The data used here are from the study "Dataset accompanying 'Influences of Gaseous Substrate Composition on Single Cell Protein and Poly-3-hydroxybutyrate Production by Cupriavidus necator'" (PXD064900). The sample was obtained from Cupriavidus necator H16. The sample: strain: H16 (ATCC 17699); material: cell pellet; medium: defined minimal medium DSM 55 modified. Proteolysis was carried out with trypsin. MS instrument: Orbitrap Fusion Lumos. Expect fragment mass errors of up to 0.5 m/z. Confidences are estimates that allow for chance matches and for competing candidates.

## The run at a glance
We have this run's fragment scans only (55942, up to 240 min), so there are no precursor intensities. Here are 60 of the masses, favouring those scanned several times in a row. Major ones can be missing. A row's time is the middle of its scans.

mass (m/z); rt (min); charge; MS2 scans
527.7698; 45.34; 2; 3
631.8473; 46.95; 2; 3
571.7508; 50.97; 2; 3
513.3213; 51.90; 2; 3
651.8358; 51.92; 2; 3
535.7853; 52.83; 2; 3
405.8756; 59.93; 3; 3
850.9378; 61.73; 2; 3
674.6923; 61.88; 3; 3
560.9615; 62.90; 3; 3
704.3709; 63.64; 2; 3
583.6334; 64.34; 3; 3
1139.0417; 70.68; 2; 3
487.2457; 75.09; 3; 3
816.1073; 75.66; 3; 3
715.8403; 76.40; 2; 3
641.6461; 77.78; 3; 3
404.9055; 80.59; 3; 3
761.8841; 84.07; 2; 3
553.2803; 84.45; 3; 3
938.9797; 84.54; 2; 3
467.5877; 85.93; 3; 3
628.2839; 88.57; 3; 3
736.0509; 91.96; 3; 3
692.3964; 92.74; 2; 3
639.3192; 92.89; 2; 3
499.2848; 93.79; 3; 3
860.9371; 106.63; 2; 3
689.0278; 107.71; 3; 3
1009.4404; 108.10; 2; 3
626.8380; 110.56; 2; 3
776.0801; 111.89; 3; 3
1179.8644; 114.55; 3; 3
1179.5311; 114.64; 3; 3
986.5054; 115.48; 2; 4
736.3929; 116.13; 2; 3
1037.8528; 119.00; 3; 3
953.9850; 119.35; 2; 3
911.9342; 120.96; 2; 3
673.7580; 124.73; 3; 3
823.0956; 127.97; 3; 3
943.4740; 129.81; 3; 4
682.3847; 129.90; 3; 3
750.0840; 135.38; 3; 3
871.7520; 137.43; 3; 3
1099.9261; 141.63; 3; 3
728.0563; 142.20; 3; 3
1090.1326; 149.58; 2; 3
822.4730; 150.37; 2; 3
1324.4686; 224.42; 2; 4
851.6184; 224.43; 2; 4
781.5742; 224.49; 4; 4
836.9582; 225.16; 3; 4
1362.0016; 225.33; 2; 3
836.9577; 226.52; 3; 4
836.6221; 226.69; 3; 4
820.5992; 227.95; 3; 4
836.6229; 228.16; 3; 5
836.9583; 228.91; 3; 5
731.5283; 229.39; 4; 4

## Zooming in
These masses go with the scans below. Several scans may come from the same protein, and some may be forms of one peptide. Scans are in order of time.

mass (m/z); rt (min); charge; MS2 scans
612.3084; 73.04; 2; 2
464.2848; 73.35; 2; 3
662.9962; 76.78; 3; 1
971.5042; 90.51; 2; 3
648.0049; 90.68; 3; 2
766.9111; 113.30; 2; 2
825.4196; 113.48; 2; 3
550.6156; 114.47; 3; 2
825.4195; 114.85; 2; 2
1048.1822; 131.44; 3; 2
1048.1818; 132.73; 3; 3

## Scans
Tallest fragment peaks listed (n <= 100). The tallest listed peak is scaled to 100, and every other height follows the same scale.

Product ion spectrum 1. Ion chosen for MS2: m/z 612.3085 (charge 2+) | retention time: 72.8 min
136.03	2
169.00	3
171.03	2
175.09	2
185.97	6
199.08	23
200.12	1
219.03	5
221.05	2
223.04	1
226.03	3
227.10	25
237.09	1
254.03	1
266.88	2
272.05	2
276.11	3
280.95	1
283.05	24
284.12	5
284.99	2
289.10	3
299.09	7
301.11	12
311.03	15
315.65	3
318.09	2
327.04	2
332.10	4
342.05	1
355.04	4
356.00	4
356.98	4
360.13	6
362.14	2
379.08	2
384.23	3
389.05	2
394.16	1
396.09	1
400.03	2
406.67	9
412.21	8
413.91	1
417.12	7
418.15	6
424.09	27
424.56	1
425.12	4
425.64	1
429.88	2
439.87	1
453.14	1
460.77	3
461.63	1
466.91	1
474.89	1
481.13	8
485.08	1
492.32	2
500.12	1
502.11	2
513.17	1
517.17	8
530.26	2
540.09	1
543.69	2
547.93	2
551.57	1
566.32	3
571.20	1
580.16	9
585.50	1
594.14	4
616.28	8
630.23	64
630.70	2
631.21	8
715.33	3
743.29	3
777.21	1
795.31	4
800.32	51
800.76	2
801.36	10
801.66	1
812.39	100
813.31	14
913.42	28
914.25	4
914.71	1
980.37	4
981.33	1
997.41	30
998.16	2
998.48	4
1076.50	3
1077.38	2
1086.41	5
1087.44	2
Annotated peaks: 276.11 is y2 +TR, 630.23 is y5 +PQE, 315.65 is y5++, 743.29 is y6 +I, 800.32 is y7 +G, 913.42 is y8 +I, 1076.50 is y9 +Y, 311.03 is b2 +M(+15.99)Y, 424.09 is b3 +I, 481.13 is b4 +G, 594.14 is b5 +I, 283.05 is a2, 914.25 is y8 isotope, 1077.38 is y9 isotope
Possible peptides:
1) M(+15.99)YIGIPQETR (confidence 0.99)

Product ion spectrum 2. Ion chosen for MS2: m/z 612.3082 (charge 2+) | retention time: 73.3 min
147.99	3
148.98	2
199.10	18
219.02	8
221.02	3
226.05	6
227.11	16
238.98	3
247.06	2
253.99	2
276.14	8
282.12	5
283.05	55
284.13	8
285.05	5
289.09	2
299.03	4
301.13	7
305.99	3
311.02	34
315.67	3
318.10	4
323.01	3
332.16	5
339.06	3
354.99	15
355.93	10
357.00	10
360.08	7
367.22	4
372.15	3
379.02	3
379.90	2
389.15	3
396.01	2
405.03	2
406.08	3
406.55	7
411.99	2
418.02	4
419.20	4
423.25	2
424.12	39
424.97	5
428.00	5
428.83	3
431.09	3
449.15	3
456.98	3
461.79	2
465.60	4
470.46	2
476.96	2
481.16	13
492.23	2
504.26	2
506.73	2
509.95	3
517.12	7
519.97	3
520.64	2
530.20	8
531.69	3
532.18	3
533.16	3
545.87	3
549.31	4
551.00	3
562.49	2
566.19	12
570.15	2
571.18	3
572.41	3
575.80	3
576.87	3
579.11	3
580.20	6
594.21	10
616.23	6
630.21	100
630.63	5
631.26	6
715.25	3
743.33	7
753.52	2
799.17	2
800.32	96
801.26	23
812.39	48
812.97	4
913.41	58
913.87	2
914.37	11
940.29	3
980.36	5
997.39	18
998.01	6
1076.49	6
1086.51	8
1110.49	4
Same precursor as scan 1. The peaks in common include scan 1's b4, b5, y2, y5, y6, y7, y8 and y9.
Annotated peaks: 276.14 is y2 +TR, 533.16 is y4 +QE, 630.21 is y5 +P, 743.33 is y6 +I, 800.32 is y7 +G, 913.41 is y8 +I, 1076.49 is y9 +Y, 311.02 is b2 +M(+15.99)Y, 424.12 is b3 +I, 481.16 is b4 +G, 594.21 is b5 +I, 406.08 is b3-H2O, 283.05 is a2, 566.19 is a5, 530.20 is y9-H2O++ or y9-NH3++, 424.97 is b3 isotope, 801.26 is y7 isotope
Possible peptides:
1) M(+15.99)YIGIPQETR (confidence 0.99)

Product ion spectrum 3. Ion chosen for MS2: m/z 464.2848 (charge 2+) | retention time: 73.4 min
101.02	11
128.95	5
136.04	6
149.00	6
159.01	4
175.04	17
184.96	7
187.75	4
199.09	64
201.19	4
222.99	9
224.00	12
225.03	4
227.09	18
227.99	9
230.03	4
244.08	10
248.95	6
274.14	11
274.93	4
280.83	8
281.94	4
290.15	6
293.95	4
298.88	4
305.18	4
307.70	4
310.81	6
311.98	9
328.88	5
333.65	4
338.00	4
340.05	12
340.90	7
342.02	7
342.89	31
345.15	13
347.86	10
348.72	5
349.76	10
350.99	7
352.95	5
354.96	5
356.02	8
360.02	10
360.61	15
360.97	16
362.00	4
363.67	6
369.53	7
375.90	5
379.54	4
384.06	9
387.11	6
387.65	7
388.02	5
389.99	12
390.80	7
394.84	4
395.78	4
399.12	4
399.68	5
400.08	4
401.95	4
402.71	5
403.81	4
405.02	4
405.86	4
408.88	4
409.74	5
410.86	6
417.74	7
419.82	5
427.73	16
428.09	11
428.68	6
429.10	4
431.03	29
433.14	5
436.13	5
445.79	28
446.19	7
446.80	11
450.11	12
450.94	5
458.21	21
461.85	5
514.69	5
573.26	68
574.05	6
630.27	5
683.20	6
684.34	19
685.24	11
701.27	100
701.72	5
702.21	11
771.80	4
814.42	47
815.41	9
Annotated peaks: 175.04 is y1 +R, 274.14 is y2 +V, 345.15 is y3 +A, 458.21 is y4 +L, 573.26 is y5 +D, 701.27 is y6 +Q, 814.42 is y7 +L, 227.09 is b2 +IL, 684.34 is y6-NH3, 199.09 is a2, 685.24 is y6-NH3 isotope, 815.41 is y7 isotope
Possible peptides:
1) ILQDLAVR (confidence 0.99)

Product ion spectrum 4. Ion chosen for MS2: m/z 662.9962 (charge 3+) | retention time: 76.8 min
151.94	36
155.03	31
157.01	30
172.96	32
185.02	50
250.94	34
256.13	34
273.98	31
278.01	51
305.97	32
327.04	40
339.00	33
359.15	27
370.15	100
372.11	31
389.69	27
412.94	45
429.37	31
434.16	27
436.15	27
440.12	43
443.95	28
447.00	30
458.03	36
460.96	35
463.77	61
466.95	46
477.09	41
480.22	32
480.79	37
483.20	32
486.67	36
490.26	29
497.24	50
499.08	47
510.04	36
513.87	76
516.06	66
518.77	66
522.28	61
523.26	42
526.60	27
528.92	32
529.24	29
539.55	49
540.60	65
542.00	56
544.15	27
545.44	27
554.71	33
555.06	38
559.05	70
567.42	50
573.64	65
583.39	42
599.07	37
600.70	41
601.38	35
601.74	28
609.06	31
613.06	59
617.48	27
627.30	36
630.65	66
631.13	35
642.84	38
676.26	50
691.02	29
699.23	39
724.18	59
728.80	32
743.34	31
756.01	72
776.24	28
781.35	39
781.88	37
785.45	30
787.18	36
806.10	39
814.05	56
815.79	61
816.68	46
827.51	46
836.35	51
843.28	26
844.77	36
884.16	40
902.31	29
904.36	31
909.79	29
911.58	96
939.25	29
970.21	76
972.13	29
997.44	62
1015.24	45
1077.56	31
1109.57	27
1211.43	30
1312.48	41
Annotated peaks: 359.15 is y3 +PSR, 559.05 is y5 +AE, 787.18 is y7 +LD, 902.31 is y8 +D, 815.79 is y15++, 185.02 is b2 +SP, 256.13 is b3 +A, 458.03 is b5 +TT, 486.67 is b10++, 600.70 is b12++ +LD, 157.01 is a2 or y1-H2O
Possible peptides:
1) SPATTGDRSVLDLDAEPSR (confidence 0.80)
2) other (confidence 0.20)

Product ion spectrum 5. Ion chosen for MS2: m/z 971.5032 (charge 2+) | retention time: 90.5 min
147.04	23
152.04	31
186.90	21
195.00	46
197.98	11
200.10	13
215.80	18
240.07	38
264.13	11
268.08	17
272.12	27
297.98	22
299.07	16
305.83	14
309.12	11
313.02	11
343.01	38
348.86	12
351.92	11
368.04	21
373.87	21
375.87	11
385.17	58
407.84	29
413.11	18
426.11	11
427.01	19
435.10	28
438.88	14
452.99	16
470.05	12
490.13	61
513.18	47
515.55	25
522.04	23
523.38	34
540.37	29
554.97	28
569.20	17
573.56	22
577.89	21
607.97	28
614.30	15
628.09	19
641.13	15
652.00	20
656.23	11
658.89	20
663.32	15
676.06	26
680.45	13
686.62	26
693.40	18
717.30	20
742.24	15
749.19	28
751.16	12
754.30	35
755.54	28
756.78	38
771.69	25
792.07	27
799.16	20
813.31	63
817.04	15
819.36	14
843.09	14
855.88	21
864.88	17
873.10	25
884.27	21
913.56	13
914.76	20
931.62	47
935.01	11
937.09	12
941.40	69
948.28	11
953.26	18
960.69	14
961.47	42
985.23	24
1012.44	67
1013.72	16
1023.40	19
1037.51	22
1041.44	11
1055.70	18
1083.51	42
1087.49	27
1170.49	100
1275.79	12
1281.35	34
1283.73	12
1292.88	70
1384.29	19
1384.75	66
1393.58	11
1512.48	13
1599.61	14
Annotated peaks: 272.12 is y2 +PR, 385.17 is y3 +L, 742.24 is y6 +NQD, 813.31 is y7 +A, 884.27 is y8 +A, 941.40 is y9 +G, 1012.44 is y10 +A, 1083.51 is y11 +A, 1170.49 is y12 +S, 1283.73 is y13 +L, 1384.75 is y14 +T, 756.78 is y15++ +Q, 1599.61 is y16 +S, 343.01 is b3 +TLQ, 413.11 is b4-NH3, 754.30 is b7-H2O, 1041.44 is b11-NH3
Possible peptides:
1) TLQSQTLSAAGAANQDLPR (confidence 0.99)

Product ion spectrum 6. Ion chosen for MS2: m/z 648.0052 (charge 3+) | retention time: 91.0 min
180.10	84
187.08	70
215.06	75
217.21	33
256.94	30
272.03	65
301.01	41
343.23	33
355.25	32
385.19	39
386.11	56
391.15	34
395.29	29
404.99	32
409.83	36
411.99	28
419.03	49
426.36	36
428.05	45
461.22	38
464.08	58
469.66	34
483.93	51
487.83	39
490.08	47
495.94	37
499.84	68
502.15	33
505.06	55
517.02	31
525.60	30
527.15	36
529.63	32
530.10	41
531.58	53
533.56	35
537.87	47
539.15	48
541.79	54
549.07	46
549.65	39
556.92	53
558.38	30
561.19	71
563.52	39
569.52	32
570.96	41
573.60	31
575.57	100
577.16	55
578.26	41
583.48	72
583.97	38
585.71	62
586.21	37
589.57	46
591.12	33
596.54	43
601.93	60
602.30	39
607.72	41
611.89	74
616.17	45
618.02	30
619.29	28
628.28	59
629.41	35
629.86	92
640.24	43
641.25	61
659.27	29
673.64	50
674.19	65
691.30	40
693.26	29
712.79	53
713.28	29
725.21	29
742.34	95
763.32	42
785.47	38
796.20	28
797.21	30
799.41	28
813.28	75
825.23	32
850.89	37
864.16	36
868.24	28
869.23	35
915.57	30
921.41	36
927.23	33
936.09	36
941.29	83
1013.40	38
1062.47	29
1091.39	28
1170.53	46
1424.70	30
The same neutral mass as scan 5, at another charge and at about the same time. Recurring here: scan 5's y2, y3, y6, y7, y9 and y12.
Annotated peaks: 272.03 is y2 +PR, 385.19 is y3 +L, 628.28 is y5 +QD, 742.34 is y6 +N, 813.28 is y7 +A, 941.29 is y9 +GA, 1170.53 is y12 +SAA, 585.71 is y12++, 693.26 is y14++ +TL, 215.06 is b2 +TL, 659.27 is b6, 529.63 is b11++, 725.21 is y6-NH3, 796.20 is y7-NH3, 411.99 is b4-H2O, 187.08 is a2, 713.28 is b15-H2O++ or b15-NH3++
Possible peptides:
1) TLQSQTLSAAGAANQDLPR (confidence 0.99)

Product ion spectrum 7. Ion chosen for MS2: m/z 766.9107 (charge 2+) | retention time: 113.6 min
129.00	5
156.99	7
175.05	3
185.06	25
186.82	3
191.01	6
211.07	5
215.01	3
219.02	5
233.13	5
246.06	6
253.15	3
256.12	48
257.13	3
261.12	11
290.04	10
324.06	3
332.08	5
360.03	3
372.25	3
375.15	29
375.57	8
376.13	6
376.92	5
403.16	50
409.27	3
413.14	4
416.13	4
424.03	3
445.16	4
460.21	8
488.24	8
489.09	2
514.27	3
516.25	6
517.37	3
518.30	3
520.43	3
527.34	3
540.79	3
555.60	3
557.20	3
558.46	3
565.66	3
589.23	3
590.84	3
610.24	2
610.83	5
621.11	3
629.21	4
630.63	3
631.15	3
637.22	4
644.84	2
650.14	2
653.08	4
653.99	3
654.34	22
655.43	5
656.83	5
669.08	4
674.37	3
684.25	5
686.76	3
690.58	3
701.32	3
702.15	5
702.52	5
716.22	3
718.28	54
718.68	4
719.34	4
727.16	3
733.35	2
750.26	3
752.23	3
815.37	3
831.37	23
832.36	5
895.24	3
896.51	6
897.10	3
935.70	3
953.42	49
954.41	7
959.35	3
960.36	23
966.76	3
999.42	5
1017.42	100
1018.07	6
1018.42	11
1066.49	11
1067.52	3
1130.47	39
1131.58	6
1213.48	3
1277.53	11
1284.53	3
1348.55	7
Annotated peaks: 175.05 is y1 +R, 246.06 is y2 +A, 375.15 is y3 +E, 718.28 is y6 +PVM(+15.99), 831.37 is y7 +L, 960.36 is y8 +E, 1017.42 is y9 +G, 1130.47 is y10 +I, 1277.53 is y11 +F, 1348.55 is y12 +A, 185.06 is b2 +IA, 256.12 is b3 +A, 403.16 is b4 +F, 516.25 is b5 +I, 815.37 is b8 +GEL, 999.42 is y9-H2O, 684.25 is b7-H2O, 488.24 is a5, 832.36 is y7 isotope, 1131.58 is y10 isotope
Possible peptides:
1) IAAFIGELPVM(+15.99)EAR (confidence 0.99)

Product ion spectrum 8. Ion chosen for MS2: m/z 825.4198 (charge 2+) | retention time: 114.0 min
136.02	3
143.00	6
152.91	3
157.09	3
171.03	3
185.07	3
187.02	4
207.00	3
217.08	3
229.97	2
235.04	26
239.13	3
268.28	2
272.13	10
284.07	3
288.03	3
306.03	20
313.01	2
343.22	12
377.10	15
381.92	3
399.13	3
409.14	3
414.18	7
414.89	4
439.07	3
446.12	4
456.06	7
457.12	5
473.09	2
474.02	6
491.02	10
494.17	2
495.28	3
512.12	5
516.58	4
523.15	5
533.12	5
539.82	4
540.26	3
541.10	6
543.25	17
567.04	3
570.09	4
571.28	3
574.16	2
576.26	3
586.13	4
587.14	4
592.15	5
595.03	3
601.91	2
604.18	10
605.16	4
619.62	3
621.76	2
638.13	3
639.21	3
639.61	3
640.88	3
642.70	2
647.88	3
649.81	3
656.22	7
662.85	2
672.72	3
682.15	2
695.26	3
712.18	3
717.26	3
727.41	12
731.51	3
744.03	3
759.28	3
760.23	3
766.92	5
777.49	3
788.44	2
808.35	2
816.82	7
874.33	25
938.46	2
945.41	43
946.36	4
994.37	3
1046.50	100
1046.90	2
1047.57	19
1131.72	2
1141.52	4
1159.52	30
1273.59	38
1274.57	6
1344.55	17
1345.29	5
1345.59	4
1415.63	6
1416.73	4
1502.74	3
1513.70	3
Annotated peaks: 272.13 is y2 +PR, 343.22 is y3 +A, 414.18 is y4 +A, 543.25 is y5 +E, 656.22 is y6 +L, 727.41 is y7 +A, 874.33 is y8 +F, 945.41 is y9 +A, 1046.50 is y10 +T, 1159.52 is y11 +I, 1273.59 is y12 +N, 1344.55 is y13 +A, 1415.63 is y14 +A, 1502.74 is y15 +S, 235.04 is b2 +M(+15.99)S, 306.03 is b3 +A, 377.10 is b4 +A, 491.02 is b5 +N, 604.18 is b6 +I, 994.37 is b10, 157.09 is y1-H2O, 1141.52 is y11-H2O, 288.03 is b3-H2O, 473.09 is b5-H2O, 474.02 is b5-NH3, 586.13 is b6-H2O, 587.14 is b6-NH3, 759.28 is b8-NH3, 207.00 is a2, 576.26 is a6, 605.16 is b6 isotope, 946.36 is y9 isotope, 1274.57 is y12 isotope, 1416.73 is y14 isotope
Possible peptides:
1) M(+15.99)SAANITAFALEAAPR (confidence 0.99)

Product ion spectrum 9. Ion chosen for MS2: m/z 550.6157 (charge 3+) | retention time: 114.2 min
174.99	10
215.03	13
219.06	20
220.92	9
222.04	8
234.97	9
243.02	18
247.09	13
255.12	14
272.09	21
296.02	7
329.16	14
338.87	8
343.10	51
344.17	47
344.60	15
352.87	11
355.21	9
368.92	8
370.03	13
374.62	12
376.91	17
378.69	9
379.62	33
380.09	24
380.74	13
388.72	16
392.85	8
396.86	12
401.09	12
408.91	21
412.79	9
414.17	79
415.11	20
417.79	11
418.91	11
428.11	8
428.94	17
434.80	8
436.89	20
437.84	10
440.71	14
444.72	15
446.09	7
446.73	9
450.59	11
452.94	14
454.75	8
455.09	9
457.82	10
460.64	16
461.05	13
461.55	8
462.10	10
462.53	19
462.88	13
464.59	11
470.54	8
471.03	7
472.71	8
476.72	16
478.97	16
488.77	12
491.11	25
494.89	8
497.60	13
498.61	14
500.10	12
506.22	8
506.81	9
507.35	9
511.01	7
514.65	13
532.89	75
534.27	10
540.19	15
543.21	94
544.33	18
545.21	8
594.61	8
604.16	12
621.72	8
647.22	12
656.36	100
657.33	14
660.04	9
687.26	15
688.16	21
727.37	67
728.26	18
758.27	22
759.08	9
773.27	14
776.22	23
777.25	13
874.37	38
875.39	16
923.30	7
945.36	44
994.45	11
Same neutral mass as scan 8, at another charge and at about the same time. The peaks in common include that scan's y2, y3, y4, y5, y6, y7, y8 and y9.
Annotated peaks: 174.99 is y1 +R, 272.09 is y2 +P, 343.10 is y3 +A, 414.17 is y4 +A, 543.21 is y5 +E, 656.36 is y6 +L, 727.37 is y7 +A, 874.37 is y8 +F, 945.36 is y9 +A, 234.97 is b2 +M(+15.99)S, 491.11 is b5 +AAN, 604.16 is b6 +I, 776.22 is b8 +TA, 388.72 is b8++, 923.30 is b9 +F, 994.45 is b10 +A, 255.12 is y2-NH3, 687.26 is b7-H2O, 379.62 is b8-H2O++, 415.11 is y4 isotope, 544.33 is y5 isotope, 657.33 is y6 isotope, 728.26 is y7 isotope, 777.25 is b8 isotope, 875.39 is y8 isotope
Possible peptides:
1) M(+15.99)SAANITAFALEAAPR (confidence 0.99)

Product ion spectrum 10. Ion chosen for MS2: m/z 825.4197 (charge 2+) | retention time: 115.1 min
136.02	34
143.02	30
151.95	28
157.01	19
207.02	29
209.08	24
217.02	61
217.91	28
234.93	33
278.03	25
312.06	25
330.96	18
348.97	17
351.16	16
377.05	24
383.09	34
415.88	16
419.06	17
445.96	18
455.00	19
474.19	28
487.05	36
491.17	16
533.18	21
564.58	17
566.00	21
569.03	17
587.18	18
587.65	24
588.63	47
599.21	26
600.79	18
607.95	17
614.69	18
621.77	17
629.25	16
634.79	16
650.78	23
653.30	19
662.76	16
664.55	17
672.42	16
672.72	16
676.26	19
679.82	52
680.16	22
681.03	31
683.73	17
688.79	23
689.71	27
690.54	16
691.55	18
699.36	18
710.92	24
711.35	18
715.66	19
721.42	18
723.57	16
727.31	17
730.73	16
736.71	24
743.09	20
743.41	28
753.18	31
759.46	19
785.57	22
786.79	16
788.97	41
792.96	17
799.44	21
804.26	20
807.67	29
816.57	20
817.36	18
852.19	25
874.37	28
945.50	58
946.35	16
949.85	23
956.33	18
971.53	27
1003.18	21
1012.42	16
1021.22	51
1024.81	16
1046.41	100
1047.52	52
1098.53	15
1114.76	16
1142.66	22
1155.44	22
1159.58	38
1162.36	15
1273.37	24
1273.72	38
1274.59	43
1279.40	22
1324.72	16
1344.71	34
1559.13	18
Same precursor as scan 8. Shared peaks include that scan's b5, y7, y8, y9, y10, y11, y12 and y13.
Annotated peaks: 727.31 is y7, 874.37 is y8 +F, 945.50 is y9 +A, 1046.41 is y10 +T, 1159.58 is y11 +I, 1273.72 is y12 +N, 1344.71 is y13 +A, 234.93 is b2 +M(+15.99)S, 377.05 is b4 +AA, 491.17 is b5 +N, 157.01 is y1-H2O, 217.02 is b2-H2O, 474.19 is b5-NH3, 587.18 is b6-NH3, 207.02 is a2, 278.03 is a3, 816.57 is p-H2O++, 946.35 is y9 isotope, 1047.52 is y10 isotope
Possible peptides:
1) M(+15.99)SAANITAFALEAAPR (confidence 0.99)

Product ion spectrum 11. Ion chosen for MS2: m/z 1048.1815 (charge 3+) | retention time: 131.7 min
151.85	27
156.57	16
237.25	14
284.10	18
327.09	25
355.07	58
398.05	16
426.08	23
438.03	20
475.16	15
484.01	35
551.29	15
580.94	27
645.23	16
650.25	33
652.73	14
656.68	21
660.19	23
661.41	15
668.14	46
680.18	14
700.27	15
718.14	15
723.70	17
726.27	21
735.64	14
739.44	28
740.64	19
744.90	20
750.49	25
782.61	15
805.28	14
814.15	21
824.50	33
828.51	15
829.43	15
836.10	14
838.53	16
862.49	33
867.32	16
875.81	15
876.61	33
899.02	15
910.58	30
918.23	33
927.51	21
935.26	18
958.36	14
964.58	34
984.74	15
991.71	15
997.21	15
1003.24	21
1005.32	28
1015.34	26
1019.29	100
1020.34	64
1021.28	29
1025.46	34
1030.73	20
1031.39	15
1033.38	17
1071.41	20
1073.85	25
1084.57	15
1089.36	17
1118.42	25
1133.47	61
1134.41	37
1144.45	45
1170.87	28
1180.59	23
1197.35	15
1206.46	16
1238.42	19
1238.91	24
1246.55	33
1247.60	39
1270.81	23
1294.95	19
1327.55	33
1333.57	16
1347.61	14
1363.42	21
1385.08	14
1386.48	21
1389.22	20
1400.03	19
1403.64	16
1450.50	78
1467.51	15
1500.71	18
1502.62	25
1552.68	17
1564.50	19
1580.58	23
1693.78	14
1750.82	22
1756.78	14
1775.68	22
Annotated peaks: 660.19 is y6, 1019.29 is y9 +PFD, 1133.47 is y10 +N, 1246.55 is y11 +L, 1450.50 is y13 +GM(+15.99), 1775.68 is y16 +VLI, 1238.42 is y23++, 1294.95 is y24++ +L, 284.10 is b3 +APD, 355.07 is b4 +A, 426.08 is b5 +A, 668.14 is b7 +EL, 739.44 is b8 +A, 867.32 is b9 +Q, 875.81 is b18++, 1005.32 is b20++ +M(+15.99)L, 650.25 is b7-H2O, 327.09 is a4, 1020.34 is y9 isotope, 1134.41 is y10 isotope
Possible peptides:
1) APDAAELAQM(+15.99)KPGAVLIGM(+15.99)LNPFDADNNAR (confidence 0.98)

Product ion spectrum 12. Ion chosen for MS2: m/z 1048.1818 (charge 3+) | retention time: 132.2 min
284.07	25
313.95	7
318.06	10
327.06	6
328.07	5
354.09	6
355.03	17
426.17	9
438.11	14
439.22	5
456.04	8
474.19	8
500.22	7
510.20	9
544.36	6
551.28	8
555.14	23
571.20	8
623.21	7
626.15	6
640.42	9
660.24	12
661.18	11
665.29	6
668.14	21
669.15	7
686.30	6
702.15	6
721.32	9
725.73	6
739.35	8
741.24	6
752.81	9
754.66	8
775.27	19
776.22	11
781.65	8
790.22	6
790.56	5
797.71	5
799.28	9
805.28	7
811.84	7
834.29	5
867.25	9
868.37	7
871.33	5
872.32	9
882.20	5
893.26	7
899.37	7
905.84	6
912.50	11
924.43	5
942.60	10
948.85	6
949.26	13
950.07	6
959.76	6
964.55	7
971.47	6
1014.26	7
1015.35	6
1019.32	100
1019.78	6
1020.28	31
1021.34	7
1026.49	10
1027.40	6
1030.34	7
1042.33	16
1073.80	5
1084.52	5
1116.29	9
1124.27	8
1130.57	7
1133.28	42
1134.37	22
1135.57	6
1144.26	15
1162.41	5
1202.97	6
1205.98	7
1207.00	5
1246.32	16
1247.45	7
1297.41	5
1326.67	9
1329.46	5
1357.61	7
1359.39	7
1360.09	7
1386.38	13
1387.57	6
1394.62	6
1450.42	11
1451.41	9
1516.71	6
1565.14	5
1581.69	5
Same precursor as scan 11. Shared peaks include scan 11's b7, b8, b9, y6, y9, y10, y11 and y13.
Annotated peaks: 474.19 is y4, 660.24 is y6 +AD, 775.27 is y7 +D, 1019.32 is y9 +PF, 510.20 is y9++, 1133.28 is y10 +N, 1246.32 is y11 +L, 1450.42 is y13 +GM(+15.99), 1394.62 is y26++, 284.07 is b3 +APD, 355.03 is b4 +A, 426.17 is b5 +A, 555.14 is b6 +E, 668.14 is b7 +L, 739.35 is b8 +A, 867.25 is b9 +Q, 1014.26 is b10 +M(+15.99), 949.26 is b19++, 571.20 is y5-H2O, 1116.29 is y10-NH3, 721.32 is b8-H2O, 1042.33 is p-H2O+++, 669.15 is b7 isotope, 776.22 is y7 isotope, 1134.37 is y10 isotope, 1247.45 is y11 isotope, 1451.41 is y13 isotope
Possible peptides:
1) APDAAELAQM(+15.99)KPGAVLIGM(+15.99)LNPFDADNNAR (confidence 0.99)

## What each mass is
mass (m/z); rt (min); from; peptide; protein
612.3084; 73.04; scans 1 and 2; M(+15.99)YIGIPQETR; pntAa3
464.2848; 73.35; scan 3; ILQDLAVR; Protein-L-isoaspartate O-methyltransferase (A0A1U9URJ9)
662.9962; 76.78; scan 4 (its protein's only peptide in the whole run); SPATTGDRSVLDLDAEPSR (uncertain); pA2, if the peptide is right (rests on one peptide)
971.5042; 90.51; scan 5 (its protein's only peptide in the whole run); TLQSQTLSAAGAANQDLPR; ubiG (rests on one peptide)
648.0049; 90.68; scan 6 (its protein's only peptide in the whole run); TLQSQTLSAAGAANQDLPR; ubiG (rests on one peptide)
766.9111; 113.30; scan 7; IAAFIGELPVM(+15.99)EAR; Protein-L-isoaspartate O-methyltransferase (A0A1U9URJ9)
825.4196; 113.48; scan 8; M(+15.99)SAANITAFALEAAPR; pntAa3
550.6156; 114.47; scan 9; M(+15.99)SAANITAFALEAAPR; pntAa3
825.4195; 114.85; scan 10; M(+15.99)SAANITAFALEAAPR; pntAa3
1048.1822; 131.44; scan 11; APDAAELAQM(+15.99)KPGAVLIGM(+15.99)LNPFDADNNAR; pntAa3
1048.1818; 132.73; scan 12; APDAAELAQM(+15.99)KPGAVLIGM(+15.99)LNPFDADNNAR; pntAa3

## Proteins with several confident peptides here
- Scans 1, 2, 8, 9, 10, 11 and 12: 3 peptides of NAD(P) transhydrogenase subunit alpha part 1 (pntAa3, Q0K718). These scans cover residues 1-10 and 74-119 of its 373 residues.
- Scans 3 and 7: 2 peptides of Protein-L-isoaspartate O-methyltransferase (BJN34_15450, A0A1U9URJ9). These scans cover residues 69-76 and 170-183 of its 217 residues.